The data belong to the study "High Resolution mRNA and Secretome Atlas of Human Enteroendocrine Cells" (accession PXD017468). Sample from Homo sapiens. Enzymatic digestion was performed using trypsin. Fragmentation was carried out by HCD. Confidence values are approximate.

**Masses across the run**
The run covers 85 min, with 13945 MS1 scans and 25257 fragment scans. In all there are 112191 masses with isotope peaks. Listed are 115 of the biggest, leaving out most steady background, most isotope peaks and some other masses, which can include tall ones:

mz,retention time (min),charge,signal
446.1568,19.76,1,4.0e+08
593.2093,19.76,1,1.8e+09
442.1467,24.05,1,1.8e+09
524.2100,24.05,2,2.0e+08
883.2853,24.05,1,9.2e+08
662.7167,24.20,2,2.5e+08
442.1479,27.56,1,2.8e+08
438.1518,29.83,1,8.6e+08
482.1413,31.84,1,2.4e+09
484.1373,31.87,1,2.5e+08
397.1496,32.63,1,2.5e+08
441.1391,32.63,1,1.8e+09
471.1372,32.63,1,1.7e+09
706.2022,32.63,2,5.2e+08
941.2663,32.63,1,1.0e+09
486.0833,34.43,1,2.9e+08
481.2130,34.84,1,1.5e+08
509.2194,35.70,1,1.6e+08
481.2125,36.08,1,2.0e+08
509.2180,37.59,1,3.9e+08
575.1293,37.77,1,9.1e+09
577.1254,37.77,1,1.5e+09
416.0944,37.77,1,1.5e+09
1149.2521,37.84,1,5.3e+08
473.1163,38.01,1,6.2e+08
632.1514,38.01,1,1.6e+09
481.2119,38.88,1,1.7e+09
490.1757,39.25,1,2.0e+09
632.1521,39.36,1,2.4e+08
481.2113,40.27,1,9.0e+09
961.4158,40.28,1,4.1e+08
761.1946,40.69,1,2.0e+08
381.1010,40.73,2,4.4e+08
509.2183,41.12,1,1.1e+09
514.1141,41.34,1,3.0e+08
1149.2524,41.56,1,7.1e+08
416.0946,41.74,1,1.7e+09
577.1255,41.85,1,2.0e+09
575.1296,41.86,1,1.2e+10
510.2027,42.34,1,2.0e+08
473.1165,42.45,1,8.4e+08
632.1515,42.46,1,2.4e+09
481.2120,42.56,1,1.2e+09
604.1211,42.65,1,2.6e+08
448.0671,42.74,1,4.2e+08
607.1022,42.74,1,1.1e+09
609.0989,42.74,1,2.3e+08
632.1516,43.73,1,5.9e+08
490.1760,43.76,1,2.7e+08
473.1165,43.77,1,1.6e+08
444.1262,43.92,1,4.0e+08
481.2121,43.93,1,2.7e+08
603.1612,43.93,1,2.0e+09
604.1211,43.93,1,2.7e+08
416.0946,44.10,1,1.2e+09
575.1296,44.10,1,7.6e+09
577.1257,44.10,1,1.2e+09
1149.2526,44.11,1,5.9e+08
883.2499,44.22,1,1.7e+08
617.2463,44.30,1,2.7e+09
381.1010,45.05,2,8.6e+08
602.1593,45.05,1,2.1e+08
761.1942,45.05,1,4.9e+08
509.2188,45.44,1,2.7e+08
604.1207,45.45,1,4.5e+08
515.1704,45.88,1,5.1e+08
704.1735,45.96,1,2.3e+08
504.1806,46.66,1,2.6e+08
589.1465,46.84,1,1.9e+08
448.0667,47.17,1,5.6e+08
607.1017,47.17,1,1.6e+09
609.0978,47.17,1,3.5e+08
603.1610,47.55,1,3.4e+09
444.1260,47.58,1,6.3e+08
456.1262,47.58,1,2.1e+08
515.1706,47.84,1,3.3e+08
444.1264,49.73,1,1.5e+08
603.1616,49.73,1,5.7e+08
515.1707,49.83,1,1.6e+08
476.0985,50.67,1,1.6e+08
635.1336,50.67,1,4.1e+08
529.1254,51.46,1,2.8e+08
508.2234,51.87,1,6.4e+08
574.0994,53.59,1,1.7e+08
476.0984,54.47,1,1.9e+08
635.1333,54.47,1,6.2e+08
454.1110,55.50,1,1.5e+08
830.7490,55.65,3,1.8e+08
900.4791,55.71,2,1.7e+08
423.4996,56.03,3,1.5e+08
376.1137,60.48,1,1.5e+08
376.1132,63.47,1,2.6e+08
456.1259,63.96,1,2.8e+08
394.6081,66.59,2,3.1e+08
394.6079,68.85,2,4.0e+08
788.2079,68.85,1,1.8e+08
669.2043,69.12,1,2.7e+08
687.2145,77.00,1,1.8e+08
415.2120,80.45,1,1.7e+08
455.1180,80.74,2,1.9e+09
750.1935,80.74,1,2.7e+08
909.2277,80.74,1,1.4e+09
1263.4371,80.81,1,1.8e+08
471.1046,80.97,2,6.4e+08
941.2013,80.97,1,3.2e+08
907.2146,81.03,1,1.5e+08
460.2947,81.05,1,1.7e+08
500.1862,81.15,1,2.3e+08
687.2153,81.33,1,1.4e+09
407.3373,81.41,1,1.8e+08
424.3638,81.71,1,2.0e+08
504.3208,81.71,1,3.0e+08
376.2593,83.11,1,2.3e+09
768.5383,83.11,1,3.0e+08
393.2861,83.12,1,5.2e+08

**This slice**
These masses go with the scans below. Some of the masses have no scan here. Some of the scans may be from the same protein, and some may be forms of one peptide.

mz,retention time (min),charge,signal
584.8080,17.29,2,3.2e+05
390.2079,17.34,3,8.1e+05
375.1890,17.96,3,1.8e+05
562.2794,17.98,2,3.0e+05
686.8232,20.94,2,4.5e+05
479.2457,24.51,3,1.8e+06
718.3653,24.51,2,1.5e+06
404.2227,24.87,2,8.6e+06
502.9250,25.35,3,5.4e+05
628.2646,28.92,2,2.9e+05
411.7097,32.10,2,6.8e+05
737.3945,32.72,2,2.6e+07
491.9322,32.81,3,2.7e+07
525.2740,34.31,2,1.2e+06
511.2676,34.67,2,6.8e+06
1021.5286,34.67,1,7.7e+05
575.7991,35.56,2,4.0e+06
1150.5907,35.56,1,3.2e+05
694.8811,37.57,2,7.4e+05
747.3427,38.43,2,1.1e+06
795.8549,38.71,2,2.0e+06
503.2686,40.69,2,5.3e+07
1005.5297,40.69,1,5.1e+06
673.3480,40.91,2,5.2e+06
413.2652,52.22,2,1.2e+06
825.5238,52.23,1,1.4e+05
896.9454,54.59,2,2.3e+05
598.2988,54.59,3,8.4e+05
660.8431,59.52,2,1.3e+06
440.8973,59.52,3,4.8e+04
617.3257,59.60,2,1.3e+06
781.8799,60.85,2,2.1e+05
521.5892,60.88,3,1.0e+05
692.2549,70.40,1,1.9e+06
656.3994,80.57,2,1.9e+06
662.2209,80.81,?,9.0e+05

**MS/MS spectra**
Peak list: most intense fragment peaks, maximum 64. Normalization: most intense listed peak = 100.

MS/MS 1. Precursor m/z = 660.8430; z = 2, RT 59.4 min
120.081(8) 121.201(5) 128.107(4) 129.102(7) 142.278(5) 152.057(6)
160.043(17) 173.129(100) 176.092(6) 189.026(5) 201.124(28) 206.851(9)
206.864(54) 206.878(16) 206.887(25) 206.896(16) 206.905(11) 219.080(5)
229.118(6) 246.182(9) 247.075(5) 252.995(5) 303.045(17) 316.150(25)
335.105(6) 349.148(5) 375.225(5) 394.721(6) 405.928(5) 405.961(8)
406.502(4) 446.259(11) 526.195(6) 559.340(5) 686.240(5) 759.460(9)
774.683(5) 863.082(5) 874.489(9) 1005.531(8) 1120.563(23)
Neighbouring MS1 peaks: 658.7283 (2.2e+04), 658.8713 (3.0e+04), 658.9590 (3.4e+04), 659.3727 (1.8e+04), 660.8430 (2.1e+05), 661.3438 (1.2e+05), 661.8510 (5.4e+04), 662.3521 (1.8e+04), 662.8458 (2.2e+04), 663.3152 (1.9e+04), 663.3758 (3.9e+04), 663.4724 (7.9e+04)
Peak assignments: {"a2": 173.129, "b2": 201.124, "b3": 316.150, "y10": 1120.563, "y4": 446.259, "y7": 759.460, "y2": 246.182, "y8": 874.489, "y9": 1005.531, "y1-H2O": 129.102, "int LD": 229.118, "int DM": 247.075, "y3": 375.225, "y5": 559.340, "int DM-CO": 219.080}
Candidate: SLDMDSIIAEVK
Probability correct: 99%
Source protein: Keratin, type II cytoskeletal 8 (KRT8, P05787) (or a close relative)

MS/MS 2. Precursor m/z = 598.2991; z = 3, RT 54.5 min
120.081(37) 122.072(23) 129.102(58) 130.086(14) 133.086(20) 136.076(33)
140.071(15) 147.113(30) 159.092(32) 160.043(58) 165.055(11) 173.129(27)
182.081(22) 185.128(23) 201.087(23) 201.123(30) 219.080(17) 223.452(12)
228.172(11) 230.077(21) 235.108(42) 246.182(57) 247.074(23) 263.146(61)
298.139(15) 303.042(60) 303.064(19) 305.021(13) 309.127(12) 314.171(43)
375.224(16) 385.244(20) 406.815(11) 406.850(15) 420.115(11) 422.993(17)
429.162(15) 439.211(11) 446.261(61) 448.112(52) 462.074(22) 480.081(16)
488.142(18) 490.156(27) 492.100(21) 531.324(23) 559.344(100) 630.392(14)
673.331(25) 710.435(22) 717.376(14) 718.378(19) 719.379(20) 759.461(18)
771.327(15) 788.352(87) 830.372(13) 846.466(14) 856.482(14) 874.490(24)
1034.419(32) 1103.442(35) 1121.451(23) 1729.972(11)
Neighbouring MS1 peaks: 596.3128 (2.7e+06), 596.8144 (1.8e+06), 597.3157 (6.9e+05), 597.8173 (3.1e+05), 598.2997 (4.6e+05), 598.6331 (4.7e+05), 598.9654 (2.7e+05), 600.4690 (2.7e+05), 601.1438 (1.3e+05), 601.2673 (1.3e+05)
Relative to scan 1, the neutral mass is about 472.20 Da heavier. Recurring here: that scan's y2, y3, y4, y5, y7 and y8. Shifted by that mass: scan 1's b2 to 673.331 (b6 here), b3 to 788.352 (b7 here).
Peak assignments: {"y5": 559.344, "b7": 788.352, "y4": 446.261, "y1-H2O": 129.102, "y2": 246.182, "int IAE": 314.171, "b10-H2O": 1103.442, "b9": 1034.419, "y1": 147.113, "b6": 673.331, "y8": 874.490, "b10": 1121.451, "b2": 230.077, "int SIIA": 385.244, "y7": 759.461, "y3": 375.224, "b7-NH3": 771.327, "y1-NH3": 130.086, "y8-H2O": 856.482, "y2-H2O": 228.172}
Candidate: DNSRSLDMDSIIAEVK
Probability correct: 99%
Source protein: Keratin, type II cytoskeletal 8 (KRT8, P05787) (or a close relative)

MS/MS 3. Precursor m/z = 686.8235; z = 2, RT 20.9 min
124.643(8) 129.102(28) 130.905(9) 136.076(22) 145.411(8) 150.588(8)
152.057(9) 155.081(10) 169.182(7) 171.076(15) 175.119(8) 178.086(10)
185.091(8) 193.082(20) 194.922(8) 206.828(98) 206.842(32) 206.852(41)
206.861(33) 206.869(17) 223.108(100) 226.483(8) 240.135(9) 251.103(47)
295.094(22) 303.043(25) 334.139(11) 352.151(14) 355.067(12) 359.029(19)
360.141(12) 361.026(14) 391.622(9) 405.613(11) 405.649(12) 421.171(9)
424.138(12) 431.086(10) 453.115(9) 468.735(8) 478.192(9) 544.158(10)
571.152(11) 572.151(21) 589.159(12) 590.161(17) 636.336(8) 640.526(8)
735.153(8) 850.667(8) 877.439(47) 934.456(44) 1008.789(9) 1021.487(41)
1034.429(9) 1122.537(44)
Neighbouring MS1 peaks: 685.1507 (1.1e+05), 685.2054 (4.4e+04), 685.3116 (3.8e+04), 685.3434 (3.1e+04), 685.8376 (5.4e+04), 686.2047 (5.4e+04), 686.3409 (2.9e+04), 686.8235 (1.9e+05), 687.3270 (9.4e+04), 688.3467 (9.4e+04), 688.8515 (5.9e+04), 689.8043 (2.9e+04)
Peak assignments: {"a2": 223.108, "b2": 251.103, "y9": 877.439, "y12": 1122.537, "y10": 934.456, "y11": 1021.487, "immonium Y": 136.076, "y2": 193.082, "b3": 352.151, "b3-H2O": 334.139, "b4-H2O": 421.171, "b5-H2O": 478.192, "y6": 636.336}
Candidate: SYTSGPGSRISSSS
Probability correct: 90%
Source protein: Keratin, type II cytoskeletal 8 (KRT8, P05787) (or a close relative)

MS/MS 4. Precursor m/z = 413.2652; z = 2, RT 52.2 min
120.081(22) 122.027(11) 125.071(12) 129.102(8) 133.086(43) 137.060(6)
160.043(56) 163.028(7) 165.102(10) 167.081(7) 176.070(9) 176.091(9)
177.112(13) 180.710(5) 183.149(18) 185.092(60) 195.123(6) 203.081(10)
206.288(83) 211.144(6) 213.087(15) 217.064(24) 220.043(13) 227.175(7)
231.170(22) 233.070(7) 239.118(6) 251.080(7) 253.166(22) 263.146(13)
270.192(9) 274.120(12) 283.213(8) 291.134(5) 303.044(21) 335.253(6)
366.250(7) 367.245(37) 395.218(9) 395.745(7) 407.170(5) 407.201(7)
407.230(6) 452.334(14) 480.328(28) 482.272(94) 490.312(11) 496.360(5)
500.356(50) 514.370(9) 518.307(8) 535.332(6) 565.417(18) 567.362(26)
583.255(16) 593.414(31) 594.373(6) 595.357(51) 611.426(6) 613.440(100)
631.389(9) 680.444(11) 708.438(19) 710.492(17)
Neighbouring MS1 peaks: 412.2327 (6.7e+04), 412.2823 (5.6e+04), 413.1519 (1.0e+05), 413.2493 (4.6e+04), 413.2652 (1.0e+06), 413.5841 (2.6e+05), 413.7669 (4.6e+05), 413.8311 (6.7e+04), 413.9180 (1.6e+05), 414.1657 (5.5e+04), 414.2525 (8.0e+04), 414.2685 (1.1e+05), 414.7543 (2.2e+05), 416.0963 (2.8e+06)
Peak assignments: {"y5": 613.440, "b4": 482.272, "a2": 185.092, "b5": 595.357, "y4": 500.356, "int PIR": 367.245, "int PIRIL": 593.414, "int PIRI": 480.328, "a5": 567.362, "y2": 231.170, "b6": 708.438, "y6": 710.492, "b2": 213.087, "a6": 680.444, "int IRIL": 496.360}
Candidate: DPIRILV
Probability correct: 99%
Source protein: Eukaryotic initiation factor 4A-I (EIF4A1, P60842) (or a close relative)

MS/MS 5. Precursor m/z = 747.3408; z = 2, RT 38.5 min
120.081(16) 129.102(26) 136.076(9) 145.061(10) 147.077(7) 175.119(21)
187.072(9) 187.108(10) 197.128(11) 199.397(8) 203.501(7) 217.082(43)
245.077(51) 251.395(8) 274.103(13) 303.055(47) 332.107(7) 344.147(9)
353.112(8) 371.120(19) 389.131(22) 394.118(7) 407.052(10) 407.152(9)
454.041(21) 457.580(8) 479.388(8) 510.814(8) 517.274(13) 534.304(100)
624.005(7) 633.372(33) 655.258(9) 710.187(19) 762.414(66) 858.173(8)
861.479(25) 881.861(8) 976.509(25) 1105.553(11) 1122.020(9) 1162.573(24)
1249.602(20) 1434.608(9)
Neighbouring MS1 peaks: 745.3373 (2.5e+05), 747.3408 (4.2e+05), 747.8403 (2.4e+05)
Peak assignments: {"y4": 534.304, "y6": 762.414, "b2": 245.077, "a2": 217.082, "y5": 633.372, "y7": 861.479, "y8": 976.509, "y10": 1162.573, "b4": 389.131, "y1": 175.119, "y11": 1249.602, "b4-H2O": 371.120, "int ESG": 274.103, "y4-NH3": 517.274, "y9": 1105.553, "int VP": 197.128, "int SG": 145.061, "int EDV": 344.147, "int GE": 187.072, "immonium Y": 136.076, "b3": 332.107}
Candidate: DESGEDVEVPYVR
Probability correct: 99%
Source protein: Ubiquitin-like modifier-activating enzyme 1 (UBA1, P22314)

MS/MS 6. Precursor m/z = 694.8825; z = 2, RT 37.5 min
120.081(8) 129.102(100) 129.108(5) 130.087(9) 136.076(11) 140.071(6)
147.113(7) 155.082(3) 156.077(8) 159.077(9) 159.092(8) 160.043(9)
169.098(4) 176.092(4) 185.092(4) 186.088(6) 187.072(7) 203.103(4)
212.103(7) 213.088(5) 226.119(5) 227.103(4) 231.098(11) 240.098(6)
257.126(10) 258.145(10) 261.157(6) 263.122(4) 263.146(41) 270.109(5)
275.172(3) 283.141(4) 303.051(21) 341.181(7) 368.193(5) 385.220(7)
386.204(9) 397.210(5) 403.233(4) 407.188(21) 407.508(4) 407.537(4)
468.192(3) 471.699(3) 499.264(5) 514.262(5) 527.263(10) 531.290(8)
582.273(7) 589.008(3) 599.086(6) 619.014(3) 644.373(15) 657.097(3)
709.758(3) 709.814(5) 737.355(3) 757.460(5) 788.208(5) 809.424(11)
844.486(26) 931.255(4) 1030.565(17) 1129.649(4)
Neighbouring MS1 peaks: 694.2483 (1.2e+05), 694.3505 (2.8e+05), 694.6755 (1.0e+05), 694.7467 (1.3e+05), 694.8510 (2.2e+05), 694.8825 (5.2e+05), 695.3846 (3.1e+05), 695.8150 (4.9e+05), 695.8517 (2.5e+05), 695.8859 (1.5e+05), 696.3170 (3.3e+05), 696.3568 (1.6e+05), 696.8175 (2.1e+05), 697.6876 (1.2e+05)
Peak assignments: {"y1-H2O": 129.102, "y7": 844.486, "y8": 1030.565, "y5": 644.373, "b2": 231.098, "y2-NH3": 258.145, "b4-H2O": 527.263, "y1-NH3": 130.087, "y3-NH3": 386.204, "immonium W": 159.092, "y4": 531.290, "b3-H2O": 341.181, "y1": 147.113, "y3-H2O": 385.220, "y4-NH3": 514.262, "y6": 757.460, "b2-H2O": 213.088, "y3": 403.233, "a2": 203.103, "y2": 275.172}
Candidate: ETKWSLLQQQK
Probability correct: 99%
Source protein: Keratin, type II cytoskeletal 8 (KRT8, P05787) (or a close relative)

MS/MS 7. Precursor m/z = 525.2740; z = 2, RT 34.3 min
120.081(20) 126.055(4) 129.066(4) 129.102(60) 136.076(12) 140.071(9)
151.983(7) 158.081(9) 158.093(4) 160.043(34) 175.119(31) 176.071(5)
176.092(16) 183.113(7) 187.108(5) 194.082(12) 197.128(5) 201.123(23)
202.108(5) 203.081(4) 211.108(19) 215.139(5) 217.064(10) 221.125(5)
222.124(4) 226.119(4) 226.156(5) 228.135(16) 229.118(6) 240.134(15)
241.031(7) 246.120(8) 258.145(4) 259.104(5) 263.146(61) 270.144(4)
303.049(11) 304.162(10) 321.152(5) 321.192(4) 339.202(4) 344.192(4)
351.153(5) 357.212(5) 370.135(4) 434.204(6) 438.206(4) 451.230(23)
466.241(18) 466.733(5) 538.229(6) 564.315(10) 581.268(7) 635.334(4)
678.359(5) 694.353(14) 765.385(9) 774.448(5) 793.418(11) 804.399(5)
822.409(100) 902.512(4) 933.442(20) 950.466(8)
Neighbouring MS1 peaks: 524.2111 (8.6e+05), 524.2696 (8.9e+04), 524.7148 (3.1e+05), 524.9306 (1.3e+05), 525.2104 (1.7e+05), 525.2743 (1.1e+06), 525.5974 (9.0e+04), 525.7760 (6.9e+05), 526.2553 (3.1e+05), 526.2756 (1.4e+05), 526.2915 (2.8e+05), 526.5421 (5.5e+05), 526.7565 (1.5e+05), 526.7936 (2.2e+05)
Peak assignments: {"y7": 822.409, "y1": 175.119, "y3": 451.230, "immonium F": 120.081, "y8-NH3": 933.442, "b2-NH3": 211.108, "b2": 228.135, "y2": 304.162, "y4": 564.315, "y6": 765.385, "y8": 950.466, "y3-NH3": 434.204, "int GSN": 259.104, "y5": 678.359, "y7-H2O": 804.399, "y8-H2O++": 466.733, "y1-NH3": 158.093}
Candidate: VQGSNIFER
Probability correct: 99%
Source protein: Syndecan-4 (SDC4, P31431)

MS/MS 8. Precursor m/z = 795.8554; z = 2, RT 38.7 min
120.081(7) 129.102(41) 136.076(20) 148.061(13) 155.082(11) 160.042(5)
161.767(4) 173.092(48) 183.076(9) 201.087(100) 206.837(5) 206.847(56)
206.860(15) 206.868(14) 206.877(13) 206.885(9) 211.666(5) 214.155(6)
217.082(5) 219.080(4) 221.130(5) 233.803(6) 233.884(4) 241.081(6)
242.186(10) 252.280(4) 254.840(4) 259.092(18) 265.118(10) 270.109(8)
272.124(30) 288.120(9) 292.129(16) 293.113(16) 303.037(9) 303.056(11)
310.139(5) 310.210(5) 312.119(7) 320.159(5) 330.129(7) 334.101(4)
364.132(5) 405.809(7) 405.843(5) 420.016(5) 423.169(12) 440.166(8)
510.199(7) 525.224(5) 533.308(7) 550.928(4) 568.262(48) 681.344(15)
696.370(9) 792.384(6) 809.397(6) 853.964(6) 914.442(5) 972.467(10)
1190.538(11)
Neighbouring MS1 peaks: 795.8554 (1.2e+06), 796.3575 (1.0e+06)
Peak assignments: {"b2": 201.087, "a2": 173.092, "y4": 568.262, "b3": 272.124, "immonium Y": 136.076, "y2-H2O": 259.092, "int YE": 293.113, "int YQ": 292.129, "y5": 681.344, "y1": 148.061, "int MYQ": 423.169, "y9": 1190.538, "y7": 972.467, "int IK": 242.186, "int YE-CO": 265.118, "int AES": 288.120, "b2-H2O": 183.076, "int AES-H2O": 270.109, "y3": 440.166, "int EAE-H2O": 312.119, "int SMYQ": 510.199, "int EAE": 330.129, "int YQIK": 533.308, "y6": 809.397, "y6-NH3": 792.384, "int ES": 217.082, "int SM": 219.080}
Candidate: AEAESMYQIKYEE
Probability correct: 99%
Source protein: Keratin, type II cytoskeletal 8 (KRT8, P05787) (or a close relative)

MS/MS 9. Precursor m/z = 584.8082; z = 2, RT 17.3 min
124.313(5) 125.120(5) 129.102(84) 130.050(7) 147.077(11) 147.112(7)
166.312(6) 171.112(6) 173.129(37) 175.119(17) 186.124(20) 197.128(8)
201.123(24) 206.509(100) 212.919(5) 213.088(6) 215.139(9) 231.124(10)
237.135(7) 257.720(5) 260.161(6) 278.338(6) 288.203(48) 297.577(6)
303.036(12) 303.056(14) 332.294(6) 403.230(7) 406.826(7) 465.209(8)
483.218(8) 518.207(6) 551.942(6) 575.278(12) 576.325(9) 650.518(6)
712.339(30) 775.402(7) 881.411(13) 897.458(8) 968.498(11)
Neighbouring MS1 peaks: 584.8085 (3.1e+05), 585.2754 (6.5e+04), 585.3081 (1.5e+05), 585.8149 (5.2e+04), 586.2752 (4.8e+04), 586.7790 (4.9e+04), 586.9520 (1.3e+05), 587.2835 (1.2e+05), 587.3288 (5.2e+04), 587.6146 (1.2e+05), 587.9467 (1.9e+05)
Peak assignments: {"y2": 288.203, "a2": 173.129, "y6": 712.339, "b2": 201.123, "y1": 175.119, "b9": 881.411, "y5": 575.278, "y9": 968.498, "b6-H2O": 576.325, "y8": 897.458, "y3": 403.230}
Candidate: SLAGKHGDDLR
Probability correct: 99%
Source protein: Keratin, type II cytoskeletal 8 (KRT8, P05787) (or a close relative)

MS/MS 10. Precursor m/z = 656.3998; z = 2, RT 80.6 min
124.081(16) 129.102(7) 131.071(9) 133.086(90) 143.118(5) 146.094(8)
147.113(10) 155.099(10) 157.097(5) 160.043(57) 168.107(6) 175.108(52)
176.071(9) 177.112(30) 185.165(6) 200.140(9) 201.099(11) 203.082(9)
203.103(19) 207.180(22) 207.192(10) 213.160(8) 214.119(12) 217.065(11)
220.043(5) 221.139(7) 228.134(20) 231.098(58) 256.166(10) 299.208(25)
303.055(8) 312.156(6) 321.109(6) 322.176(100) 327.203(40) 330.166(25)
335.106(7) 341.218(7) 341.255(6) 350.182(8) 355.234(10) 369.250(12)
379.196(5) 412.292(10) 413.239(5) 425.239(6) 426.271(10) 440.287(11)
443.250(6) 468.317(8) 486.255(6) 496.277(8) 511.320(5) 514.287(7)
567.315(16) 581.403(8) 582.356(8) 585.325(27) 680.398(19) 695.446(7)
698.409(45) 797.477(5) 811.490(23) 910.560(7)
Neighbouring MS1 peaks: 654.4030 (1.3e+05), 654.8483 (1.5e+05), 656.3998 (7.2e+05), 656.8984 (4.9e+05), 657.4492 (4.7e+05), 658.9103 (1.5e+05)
Peak assignments: {"b2": 231.098, "y2": 175.108, "b7": 698.409, "y4-H2O": 327.203, "b6": 585.325, "b3": 330.166, "b8": 811.490, "int GGI": 228.134, "a2": 203.103, "b7-H2O": 680.398, "b6-H2O": 567.315, "int LAAL": 369.250, "int VGG": 214.119, "int VLAA": 355.234, "int LAA": 256.166, "b5-H2O": 496.277, "b9": 910.560, "b5": 514.287, "b3-H2O": 312.156, "b4": 443.250, "b4-H2O": 425.239, "y2-H2O": 157.097, "int EVLA": 413.239}
Candidate: TEVLAALIVGGIVG
Probability correct: 99%
Source protein: Syndecan-4 (SDC4, P31431)

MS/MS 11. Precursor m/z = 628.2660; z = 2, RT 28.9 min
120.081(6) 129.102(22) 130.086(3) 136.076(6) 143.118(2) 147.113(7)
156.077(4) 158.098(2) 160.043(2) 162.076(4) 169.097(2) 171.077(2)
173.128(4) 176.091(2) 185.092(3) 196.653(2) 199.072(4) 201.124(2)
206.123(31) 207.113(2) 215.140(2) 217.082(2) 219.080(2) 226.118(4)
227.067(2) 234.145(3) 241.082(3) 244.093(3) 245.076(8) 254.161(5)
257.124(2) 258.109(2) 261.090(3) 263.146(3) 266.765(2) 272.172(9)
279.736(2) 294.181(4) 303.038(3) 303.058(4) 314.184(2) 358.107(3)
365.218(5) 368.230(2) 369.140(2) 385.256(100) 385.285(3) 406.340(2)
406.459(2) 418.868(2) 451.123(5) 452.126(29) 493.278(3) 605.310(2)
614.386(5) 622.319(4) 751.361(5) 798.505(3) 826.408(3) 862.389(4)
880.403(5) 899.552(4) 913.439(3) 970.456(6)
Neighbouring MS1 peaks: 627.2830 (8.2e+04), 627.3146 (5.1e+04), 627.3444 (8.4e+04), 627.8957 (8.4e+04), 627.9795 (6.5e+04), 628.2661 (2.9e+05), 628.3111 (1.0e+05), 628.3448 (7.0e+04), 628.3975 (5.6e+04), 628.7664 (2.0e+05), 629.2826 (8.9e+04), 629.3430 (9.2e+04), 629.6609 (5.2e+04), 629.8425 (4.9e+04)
Peak assignments: {"y1-H2O": 129.102, "b2": 245.076, "y1": 147.113, "immonium F": 120.081, "y7": 880.403, "y3": 365.218, "y6": 751.361, "y2": 294.181, "y7-H2O": 862.389, "y5": 622.319, "y4": 493.278, "b3-H2O": 358.107, "y1-NH3": 130.086, "b2-H2O": 227.067, "a2": 217.082}
Candidate: EDMEEEQAFK
Probability correct: 99%
Source protein: Heterogeneous nuclear ribonucleoprotein K (HNRNPK, P61978)

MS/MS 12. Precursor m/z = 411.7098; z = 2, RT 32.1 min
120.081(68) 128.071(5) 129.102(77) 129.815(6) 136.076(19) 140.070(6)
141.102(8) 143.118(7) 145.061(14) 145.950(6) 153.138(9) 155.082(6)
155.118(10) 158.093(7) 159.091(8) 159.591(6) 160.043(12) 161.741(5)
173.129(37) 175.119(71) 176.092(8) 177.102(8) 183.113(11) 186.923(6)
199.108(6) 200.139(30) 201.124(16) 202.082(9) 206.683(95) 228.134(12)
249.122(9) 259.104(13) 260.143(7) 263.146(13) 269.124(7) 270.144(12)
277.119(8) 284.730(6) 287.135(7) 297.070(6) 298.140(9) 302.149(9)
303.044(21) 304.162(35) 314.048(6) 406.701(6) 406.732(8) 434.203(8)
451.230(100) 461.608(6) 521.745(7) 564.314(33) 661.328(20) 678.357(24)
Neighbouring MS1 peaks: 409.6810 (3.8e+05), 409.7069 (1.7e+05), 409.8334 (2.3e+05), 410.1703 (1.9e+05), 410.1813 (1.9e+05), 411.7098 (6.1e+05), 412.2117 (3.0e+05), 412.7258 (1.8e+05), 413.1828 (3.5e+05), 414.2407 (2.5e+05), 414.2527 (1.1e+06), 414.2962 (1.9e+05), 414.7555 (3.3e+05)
Against scan 7, this peptide measures about 227.13 Da lighter. Recurring here: that scan's y1, y2, y3, y4 and y5.
Peak assignments: {"y3": 451.230, "y1": 175.119, "immonium F": 120.081, "y2": 304.162, "y4": 564.314, "int NI-CO": 200.139, "y5": 678.357, "y5-NH3": 661.328, "b2": 145.061, "b3": 259.104, "int NI": 228.134, "int SN": 202.082, "int FE-CO": 249.122, "y3-NH3": 434.203, "int FE": 277.119, "y2-NH3": 287.135, "y1-NH3": 158.093}
Candidate: GSNIFER
Probability correct: 98%
Source protein: Syndecan-4 (SDC4, P31431)

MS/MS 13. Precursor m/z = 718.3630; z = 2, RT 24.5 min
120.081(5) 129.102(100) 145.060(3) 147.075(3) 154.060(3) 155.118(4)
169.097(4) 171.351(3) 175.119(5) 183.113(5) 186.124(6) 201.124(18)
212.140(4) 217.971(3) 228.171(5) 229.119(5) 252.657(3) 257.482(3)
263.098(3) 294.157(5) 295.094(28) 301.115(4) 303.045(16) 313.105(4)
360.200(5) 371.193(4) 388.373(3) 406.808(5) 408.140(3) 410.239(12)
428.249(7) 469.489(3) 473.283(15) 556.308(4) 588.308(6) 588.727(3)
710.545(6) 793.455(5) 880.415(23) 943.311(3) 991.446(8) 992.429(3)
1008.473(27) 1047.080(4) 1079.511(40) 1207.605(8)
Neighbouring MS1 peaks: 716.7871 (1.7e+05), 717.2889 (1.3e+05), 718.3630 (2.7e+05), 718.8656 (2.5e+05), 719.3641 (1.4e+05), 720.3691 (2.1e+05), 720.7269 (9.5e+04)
Peak assignments: {"y9": 1079.511, "y8": 1008.473, "y7": 880.415, "a2": 201.124, "y4": 473.283, "b4-H2O": 410.239, "y8-NH3": 991.446, "y10": 1207.605, "b4": 428.249, "y5": 588.308, "y1": 175.119, "y3": 360.200, "int VK": 228.171, "b2": 229.119, "b5": 556.308, "int YED": 408.140}
Candidate: EVKAQYEDIANR
Probability correct: 99%
Source protein: Keratin, type II cytoskeletal 8 (KRT8, P05787) (or a close relative)

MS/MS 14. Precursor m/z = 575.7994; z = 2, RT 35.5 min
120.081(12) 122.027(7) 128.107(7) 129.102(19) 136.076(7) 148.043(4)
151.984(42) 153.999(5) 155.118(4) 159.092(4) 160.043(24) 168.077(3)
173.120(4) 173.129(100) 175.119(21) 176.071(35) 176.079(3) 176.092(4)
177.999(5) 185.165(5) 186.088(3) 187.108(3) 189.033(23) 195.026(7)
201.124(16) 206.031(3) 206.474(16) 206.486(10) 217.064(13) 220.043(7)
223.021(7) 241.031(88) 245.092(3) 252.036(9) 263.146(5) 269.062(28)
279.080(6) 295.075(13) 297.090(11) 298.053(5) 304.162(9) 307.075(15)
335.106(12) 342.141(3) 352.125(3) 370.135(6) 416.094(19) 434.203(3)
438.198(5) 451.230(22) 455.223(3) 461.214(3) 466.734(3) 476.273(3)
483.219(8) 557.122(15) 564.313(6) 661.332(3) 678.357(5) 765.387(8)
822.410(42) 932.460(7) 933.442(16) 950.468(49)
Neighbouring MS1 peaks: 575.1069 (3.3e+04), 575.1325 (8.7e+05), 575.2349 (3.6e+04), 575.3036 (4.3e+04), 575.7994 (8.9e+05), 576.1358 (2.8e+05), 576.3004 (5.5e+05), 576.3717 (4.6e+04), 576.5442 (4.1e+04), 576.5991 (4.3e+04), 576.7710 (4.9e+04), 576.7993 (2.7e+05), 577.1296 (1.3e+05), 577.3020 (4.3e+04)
Relative to scan 7, the neutral mass is about 101.05 Da heavier. Recurring here: that scan's y1, y2, y3, y4, y5, y6, y7 and y8.
Peak assignments: {"a2": 173.129, "y8": 950.468, "y7": 822.410, "y3": 451.230, "y1": 175.119, "y8-NH3": 933.442, "b2": 201.124, "immonium F": 120.081, "y2": 304.162, "y6": 765.387, "y8-H2O": 932.460, "y4": 564.313, "y5": 678.357, "y8-H2O++": 466.734, "b5-H2O": 455.223, "y5-NH3": 661.332, "y3-NH3": 434.203}
Candidate: TVQGSNIFER
Probability correct: 99%
Source protein: Syndecan-4 (SDC4, P31431)

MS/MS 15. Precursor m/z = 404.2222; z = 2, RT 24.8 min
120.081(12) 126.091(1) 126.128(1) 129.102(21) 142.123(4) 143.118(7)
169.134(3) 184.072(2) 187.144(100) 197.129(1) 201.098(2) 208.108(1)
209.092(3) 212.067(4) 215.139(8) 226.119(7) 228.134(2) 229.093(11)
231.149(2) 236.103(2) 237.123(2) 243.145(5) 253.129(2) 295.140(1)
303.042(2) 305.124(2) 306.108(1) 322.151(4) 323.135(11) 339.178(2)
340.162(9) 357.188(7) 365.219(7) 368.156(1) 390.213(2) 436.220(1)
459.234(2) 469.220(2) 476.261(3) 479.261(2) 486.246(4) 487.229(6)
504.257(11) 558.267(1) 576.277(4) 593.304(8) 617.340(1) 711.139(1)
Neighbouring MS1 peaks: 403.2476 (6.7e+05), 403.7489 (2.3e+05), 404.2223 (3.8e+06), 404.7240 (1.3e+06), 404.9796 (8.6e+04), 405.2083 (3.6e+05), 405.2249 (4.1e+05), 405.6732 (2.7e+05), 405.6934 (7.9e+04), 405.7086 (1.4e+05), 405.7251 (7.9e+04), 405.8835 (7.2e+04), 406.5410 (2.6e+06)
Peak assignments: {"a2": 187.144, "immonium F": 120.081, "int NNKF": 504.257, "int NN": 229.093, "b2": 215.139, "y5": 593.304, "int NNK": 357.188, "y3": 365.219, "int NK": 243.145, "y5-NH3": 576.277, "y2": 237.123, "int NKF": 390.213, "int NN-CO": 201.098, "y4": 479.261, "int LN": 228.134, "b2-H2O": 197.129}
Candidate: TLNNKFA
Probability correct: 65%
Source protein: Keratin, type II cytoskeletal 8 (KRT8, P05787) (or a close relative), if the peptide is right

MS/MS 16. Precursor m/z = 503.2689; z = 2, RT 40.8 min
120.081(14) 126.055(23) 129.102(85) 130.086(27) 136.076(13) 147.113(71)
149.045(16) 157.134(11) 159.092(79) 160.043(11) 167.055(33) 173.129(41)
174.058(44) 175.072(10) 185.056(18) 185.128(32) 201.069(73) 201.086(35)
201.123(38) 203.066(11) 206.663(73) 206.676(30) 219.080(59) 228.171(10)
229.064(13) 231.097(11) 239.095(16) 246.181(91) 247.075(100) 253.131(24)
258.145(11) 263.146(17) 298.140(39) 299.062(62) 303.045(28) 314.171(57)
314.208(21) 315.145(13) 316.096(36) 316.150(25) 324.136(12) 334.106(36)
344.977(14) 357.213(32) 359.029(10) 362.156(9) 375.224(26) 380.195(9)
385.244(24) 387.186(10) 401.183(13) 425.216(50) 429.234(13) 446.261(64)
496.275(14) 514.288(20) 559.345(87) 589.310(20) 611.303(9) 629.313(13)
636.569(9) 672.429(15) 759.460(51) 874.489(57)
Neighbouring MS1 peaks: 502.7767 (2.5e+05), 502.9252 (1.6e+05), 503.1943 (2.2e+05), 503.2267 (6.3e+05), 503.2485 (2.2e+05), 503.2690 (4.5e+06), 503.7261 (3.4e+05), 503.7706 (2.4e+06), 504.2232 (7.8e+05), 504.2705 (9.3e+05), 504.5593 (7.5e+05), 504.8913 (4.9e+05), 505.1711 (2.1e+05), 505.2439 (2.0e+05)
Compared with scan 1, the neutral mass is about 315.15 Da lighter. Shared peaks include that scan's y2, y3, y4, y5, y7 and y8.
Peak assignments: {"b2": 247.075, "y2": 246.181, "y5": 559.345, "y1-H2O": 129.102, "y1": 147.113, "y4": 446.261, "a2": 219.080, "int IAE": 314.171, "y8": 874.489, "y7": 759.460, "int DSI-H2O": 298.140, "b3-H2O": 316.096, "b3": 334.106, "y3-H2O": 357.213, "y1-NH3": 130.086, "y3": 375.224, "int DSI": 316.150, "int SIIA": 385.244, "int SII": 314.208, "y6": 672.429, "y4-NH3": 429.234, "b2-H2O": 229.064, "y2-H2O": 228.171}
Candidate: MDSIIAEVK
Probability correct: 99%
Source protein: Keratin, type II cytoskeletal 8 (KRT8, P05787) (or a close relative)

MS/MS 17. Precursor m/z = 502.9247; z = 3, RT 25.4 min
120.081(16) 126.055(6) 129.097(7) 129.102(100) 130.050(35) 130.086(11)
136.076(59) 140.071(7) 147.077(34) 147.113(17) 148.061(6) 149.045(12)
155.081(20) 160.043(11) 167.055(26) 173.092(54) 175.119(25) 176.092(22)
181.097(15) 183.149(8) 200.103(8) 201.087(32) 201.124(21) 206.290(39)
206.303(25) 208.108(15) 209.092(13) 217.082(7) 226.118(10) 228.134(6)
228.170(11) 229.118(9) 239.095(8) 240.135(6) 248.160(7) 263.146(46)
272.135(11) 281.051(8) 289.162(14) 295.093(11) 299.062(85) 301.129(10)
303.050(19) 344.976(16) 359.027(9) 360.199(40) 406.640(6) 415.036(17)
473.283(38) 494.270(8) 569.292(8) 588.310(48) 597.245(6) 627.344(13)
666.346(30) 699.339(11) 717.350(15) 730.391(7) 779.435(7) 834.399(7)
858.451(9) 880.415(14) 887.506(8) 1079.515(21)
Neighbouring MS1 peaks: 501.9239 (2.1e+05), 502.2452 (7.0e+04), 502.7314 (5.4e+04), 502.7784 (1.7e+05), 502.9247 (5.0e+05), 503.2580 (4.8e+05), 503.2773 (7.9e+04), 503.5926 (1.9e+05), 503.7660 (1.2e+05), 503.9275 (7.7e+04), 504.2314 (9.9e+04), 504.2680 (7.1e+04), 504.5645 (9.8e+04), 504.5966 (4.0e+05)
Against scan 13, the neutral mass is about 71.04 Da heavier. Shared peaks include that scan's y1, y3, y4, y5, y7 and y9. Moved by the same mass: that scan's b5 to 627.344 (b6 here).
Peak assignments: {"immonium Y": 136.076, "a2": 173.092, "y5": 588.310, "y3": 360.199, "y4": 473.283, "b2": 201.087, "y1": 175.119, "y9": 1079.515, "y6": 717.350, "y2": 289.162, "y7": 880.415, "b6": 627.344, "y2-NH3": 272.135, "y6-H2O": 699.339}
Candidate: AEVKAQYEDIANR
Probability correct: 99%
Source protein: Keratin, type II cytoskeletal 8 (KRT8, P05787) (or a close relative)

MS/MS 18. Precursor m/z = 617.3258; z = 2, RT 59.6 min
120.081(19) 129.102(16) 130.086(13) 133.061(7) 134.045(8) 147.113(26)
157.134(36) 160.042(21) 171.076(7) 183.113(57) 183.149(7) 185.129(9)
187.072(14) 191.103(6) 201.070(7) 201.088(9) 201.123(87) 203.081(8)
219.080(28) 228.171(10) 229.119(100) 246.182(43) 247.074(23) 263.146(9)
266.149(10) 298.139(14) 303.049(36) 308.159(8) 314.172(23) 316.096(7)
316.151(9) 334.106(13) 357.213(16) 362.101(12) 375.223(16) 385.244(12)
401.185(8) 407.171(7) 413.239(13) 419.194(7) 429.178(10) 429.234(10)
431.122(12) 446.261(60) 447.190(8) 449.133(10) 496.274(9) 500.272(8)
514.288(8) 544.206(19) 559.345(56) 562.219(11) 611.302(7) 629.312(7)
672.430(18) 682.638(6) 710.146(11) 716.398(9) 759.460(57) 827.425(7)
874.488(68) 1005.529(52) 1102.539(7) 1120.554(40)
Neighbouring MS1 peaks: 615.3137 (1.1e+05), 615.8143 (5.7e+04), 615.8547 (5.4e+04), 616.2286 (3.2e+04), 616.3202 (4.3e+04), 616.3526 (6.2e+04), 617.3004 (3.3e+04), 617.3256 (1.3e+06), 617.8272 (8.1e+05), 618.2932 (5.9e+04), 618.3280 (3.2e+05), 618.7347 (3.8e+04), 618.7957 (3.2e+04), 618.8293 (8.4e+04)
Relative to scan 1, the neutral mass is about 87.03 Da lighter. Shared peaks include that scan's y2, y3, y4, y5, y7, y8, y9 and y10. Shifted by that mass: that scan's b3 to 229.119 (b2 here).
Peak assignments: {"b2": 229.119, "a2": 201.123, "y8": 874.488, "y4": 446.261, "y7": 759.460, "y5": 559.345, "y9": 1005.529, "y2": 246.182, "y10": 1120.554, "int IA-CO": 157.134, "int DM-CO": 219.080, "y1": 147.113, "int DM": 247.074, "int IAE": 314.172, "b5-H2O": 544.206, "y6": 672.430, "y3-H2O": 357.213, "y1-H2O": 129.102, "y3": 375.223, "int DSI-H2O": 298.139, "int IAEV": 413.239, "int MDS": 334.106, "y1-NH3": 130.086, "int SIIA": 385.244, "int DMD": 362.101, "b5": 562.219, "y4-NH3": 429.234, "int DMDS": 449.133, "y2-H2O": 228.171, "int AE": 201.088, "int DSI": 316.151, "int IA": 185.129, "int MDSI": 447.190, "int MDS-H2O": 316.096, "y10-H2O": 1102.539}
Candidate: LDMDSIIAEVK
Probability correct: 99%
Source protein: Keratin, type II cytoskeletal 8 (KRT8, P05787) (or a close relative)

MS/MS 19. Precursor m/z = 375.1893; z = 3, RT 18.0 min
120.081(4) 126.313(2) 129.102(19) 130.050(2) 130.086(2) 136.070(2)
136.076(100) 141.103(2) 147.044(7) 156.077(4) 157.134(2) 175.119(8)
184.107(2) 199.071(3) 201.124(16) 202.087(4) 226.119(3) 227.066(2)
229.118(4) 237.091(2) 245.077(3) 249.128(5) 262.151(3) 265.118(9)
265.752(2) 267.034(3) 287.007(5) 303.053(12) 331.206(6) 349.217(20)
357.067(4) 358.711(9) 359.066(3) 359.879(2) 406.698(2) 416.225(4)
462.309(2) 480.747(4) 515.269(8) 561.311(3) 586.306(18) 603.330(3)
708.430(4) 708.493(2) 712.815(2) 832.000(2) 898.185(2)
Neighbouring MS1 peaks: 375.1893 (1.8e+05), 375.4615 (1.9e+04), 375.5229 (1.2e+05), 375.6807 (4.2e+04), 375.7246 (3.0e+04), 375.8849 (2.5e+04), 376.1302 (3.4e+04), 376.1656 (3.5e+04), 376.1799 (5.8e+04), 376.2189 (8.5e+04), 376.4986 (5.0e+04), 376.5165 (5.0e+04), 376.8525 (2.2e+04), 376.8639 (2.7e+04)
Peak assignments: {"immonium Y": 136.076, "y5-NH3": 586.306, "int DI-CO": 201.124, "y6++": 358.711, "a2": 265.118, "y1": 175.119, "y4-NH3": 515.269, "y7++": 416.225, "y8++": 480.747, "int DI": 229.118, "y2": 262.151, "int ED": 245.077, "y5": 603.330, "int ED-H2O": 227.066}
Candidate: YEDIANRSR
Probability correct: 99%
Source protein: Keratin, type II cytoskeletal 8 (KRT8, P05787) (or a close relative)

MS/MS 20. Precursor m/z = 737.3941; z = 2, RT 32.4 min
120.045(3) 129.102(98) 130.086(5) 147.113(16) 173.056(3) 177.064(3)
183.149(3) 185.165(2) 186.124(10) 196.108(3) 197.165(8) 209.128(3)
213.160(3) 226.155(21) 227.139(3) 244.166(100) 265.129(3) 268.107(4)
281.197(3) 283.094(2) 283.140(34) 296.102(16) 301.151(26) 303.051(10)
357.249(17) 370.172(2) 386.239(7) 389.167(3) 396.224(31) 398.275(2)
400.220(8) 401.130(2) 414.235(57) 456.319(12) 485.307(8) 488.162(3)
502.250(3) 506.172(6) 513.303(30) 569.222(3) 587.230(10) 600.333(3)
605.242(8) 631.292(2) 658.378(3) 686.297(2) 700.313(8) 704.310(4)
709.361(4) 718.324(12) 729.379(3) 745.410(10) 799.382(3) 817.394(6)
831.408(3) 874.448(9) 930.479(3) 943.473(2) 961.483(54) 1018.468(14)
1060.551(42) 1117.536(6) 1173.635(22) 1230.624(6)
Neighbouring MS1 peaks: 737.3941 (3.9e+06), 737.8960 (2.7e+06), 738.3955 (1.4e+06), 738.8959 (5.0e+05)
Peak assignments: {"y2": 244.166, "y1-H2O": 129.102, "b4": 414.235, "y9": 961.483, "y10": 1060.551, "b3-H2O": 283.140, "b4-H2O": 396.224, "b5": 513.303, "b3": 301.151, "y11": 1173.635, "y2-H2O": 226.155, "y3": 357.249, "y1": 147.113, "b10": 1018.468, "y4": 456.319, "int GK": 186.124, "y7": 745.410, "y8": 874.448, "a5": 485.307, "a4": 386.239, "b12": 1230.624, "b11": 1117.536, "y1-NH3": 130.086, "b7": 729.379, "int LV": 213.160, "int SSDV": 389.167, "y6": 658.378, "b6": 600.333, "b2": 173.056, "y2-NH3": 227.139, "b8-NH3": 799.382, "y9-H2O": 943.473, "int LV-CO": 185.165, "int GKLV": 398.275}
Candidate: DGKLVSESSDVLPK
Probability correct: 99%
Source protein: Keratin, type II cytoskeletal 8 (KRT8, P05787) (or a close relative)

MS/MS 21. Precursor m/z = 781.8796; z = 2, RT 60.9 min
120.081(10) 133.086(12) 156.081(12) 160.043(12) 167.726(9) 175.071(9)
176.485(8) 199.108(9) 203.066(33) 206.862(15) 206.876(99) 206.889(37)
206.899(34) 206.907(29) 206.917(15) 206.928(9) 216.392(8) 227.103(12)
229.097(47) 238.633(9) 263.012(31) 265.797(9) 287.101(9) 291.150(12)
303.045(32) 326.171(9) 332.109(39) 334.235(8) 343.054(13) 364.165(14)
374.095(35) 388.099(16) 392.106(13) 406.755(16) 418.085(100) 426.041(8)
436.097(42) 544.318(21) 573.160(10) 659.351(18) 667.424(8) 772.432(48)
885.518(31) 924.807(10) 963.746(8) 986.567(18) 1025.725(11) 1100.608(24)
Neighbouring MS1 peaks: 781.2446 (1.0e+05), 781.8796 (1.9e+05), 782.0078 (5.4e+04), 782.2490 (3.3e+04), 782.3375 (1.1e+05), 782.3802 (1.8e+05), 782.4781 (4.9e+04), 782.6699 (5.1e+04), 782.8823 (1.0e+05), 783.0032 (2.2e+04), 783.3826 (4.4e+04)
Peak assignments: {"y7": 772.432, "b3": 332.109, "b2": 203.066, "y8": 885.518, "y10": 1100.608, "y5": 544.318, "y9": 986.567, "y6": 659.351, "a2": 175.071}
Candidate: SDEMNTILDNLAAR
Probability correct: 99%
Source protein: Pro-glucagon (GCG, P01275)

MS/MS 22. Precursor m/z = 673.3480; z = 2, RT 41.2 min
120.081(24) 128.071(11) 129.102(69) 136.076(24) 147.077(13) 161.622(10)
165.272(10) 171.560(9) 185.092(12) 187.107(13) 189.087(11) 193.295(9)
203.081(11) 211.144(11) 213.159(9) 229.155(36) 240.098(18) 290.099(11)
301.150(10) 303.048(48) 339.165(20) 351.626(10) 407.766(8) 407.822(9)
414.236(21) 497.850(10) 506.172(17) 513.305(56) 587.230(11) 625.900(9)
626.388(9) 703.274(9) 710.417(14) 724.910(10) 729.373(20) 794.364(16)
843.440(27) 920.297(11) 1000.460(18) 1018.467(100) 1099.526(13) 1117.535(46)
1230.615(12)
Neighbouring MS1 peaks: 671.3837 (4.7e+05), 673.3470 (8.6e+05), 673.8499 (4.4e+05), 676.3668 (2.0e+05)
Against scan 20, the neutral mass is about 128.09 Da lighter. Recurring here: that scan's b3, b4, b5, b7, b10, b11 and b12. Moved by the same mass: scan 20's y3 to 229.155 (y2 here).
Peak assignments: {"b10": 1018.467, "b5": 513.305, "b11": 1117.535, "y2": 229.155, "b4": 414.236, "b7": 729.373, "b10-H2O": 1000.460, "b11-H2O": 1099.526, "b12": 1230.615, "int SSD": 290.099, "y2-H2O": 211.144, "b3": 301.150}
Candidate: DGKLVSESSDVLP
Probability correct: 99%
Source protein: Keratin, type II cytoskeletal 8 (KRT8, P05787) (or a close relative)

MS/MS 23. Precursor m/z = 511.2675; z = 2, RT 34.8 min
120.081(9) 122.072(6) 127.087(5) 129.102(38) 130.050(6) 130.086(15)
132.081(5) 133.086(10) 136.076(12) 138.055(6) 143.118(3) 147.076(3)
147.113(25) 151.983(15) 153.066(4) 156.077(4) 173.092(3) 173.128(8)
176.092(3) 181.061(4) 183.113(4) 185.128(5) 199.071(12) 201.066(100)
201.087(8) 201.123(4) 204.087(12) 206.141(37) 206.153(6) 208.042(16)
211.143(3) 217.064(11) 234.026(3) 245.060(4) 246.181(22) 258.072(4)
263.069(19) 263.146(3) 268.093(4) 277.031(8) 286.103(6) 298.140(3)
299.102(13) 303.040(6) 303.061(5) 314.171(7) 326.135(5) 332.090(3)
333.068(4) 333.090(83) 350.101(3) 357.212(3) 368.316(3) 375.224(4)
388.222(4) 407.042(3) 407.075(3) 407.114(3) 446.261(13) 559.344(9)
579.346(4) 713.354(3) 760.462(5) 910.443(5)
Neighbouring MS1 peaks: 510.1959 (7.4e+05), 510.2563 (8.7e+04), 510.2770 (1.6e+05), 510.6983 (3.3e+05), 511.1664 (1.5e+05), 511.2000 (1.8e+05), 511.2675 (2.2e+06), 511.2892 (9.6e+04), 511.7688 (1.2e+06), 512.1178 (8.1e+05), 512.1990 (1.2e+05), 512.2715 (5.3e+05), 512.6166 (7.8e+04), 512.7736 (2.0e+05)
Against scan 16, the neutral mass is about 16.00 Da heavier. Recurring here: scan 16's y1, y2, y3, y4 and y5. Shifted by that mass: scan 16's b2 to 263.069, b3 to 350.101.
Peak assignments: {"y1-H2O": 129.102, "y1": 147.113, "y2": 246.181, "b2": 263.069, "y1-NH3": 130.086, "y4": 446.261, "b2-CH4SO": 199.071, "y5": 559.344, "b3-CH4SO": 286.103, "b2-H2O": 245.060, "y3": 375.224, "b3-H2O": 332.090, "y3-H2O": 357.212, "b3": 350.101}
Candidate: M[Oxidation]DSIIAEVK
Probability correct: 99%
Source protein: Keratin, type II cytoskeletal 8 (KRT8, P05787) (or a close relative)

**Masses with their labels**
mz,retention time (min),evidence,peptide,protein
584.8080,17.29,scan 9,SLAGKHGDDLR,KRT8 (or a close relative)
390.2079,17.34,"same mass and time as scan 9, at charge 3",SLAGKHGDDLR,KRT8 (or a close relative)
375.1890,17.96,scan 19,YEDIANRSR,KRT8 (or a close relative)
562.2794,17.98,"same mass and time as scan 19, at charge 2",YEDIANRSR,KRT8 (or a close relative)
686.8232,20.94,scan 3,SYTSGPGSRISSSS,KRT8 (or a close relative)
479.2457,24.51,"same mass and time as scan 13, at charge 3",EVKAQYEDIANR,KRT8 (or a close relative)
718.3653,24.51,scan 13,EVKAQYEDIANR,KRT8 (or a close relative)
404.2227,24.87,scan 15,TLNNKFA (uncertain),"KRT8 (or a close relative), if the peptide is right"
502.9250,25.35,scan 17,AEVKAQYEDIANR,KRT8 (or a close relative)
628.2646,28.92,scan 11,EDMEEEQAFK,HNRNPK
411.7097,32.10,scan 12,GSNIFER,SDC4
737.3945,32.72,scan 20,DGKLVSESSDVLPK,KRT8 (or a close relative)
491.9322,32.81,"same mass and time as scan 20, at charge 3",DGKLVSESSDVLPK,KRT8 (or a close relative)
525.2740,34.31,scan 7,VQGSNIFER,SDC4
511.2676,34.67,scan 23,M[Oxidation]DSIIAEVK,KRT8 (or a close relative)
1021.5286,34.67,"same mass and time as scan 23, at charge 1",M[Oxidation]DSIIAEVK,KRT8 (or a close relative)
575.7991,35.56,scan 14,TVQGSNIFER,SDC4
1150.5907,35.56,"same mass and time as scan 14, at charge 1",TVQGSNIFER,SDC4
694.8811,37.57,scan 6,ETKWSLLQQQK,KRT8 (or a close relative)
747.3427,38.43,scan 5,DESGEDVEVPYVR,UBA1
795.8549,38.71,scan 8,AEAESMYQIKYEE,KRT8 (or a close relative)
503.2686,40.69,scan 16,MDSIIAEVK,KRT8 (or a close relative)
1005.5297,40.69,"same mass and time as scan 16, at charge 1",MDSIIAEVK,KRT8 (or a close relative)
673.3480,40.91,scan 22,DGKLVSESSDVLP,KRT8 (or a close relative)
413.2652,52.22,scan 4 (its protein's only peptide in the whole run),DPIRILV,EIF4A1 (or a close relative) (rests on one peptide)
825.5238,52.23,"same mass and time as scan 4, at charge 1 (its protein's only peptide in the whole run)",DPIRILV,EIF4A1 (or a close relative) (rests on one peptide)
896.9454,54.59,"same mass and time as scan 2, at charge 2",DNSRSLDMDSIIAEVK,KRT8 (or a close relative)
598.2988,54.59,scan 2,DNSRSLDMDSIIAEVK,KRT8 (or a close relative)
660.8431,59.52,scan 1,SLDMDSIIAEVK,KRT8 (or a close relative)
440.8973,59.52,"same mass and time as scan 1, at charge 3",SLDMDSIIAEVK,KRT8 (or a close relative)
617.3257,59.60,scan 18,LDMDSIIAEVK,KRT8 (or a close relative)
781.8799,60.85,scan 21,SDEMNTILDNLAAR,GCG
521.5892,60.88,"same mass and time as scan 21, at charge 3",SDEMNTILDNLAAR,GCG
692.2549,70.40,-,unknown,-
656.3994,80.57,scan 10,TEVLAALIVGGIVG,SDC4
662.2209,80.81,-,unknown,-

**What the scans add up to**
- Scans 1, 2, 3, 6, 8, 9, 13, 16, 17, 18, 19, 20, 22 and 23: 13 peptides of Keratin, type II cytoskeletal 8 (KRT8, P05787). These scans cover residues 24-37, 120-130, 249-288, 291-301 and 470-483 of its 483 residues. 3 of the peptides could also come from a close relative. Scan 15 may belong here too.
- Scans 7, 10, 12 and 14: 4 peptides of Syndecan-4 (SDC4, P31431). These scans cover residues 134-157 of its 198 residues.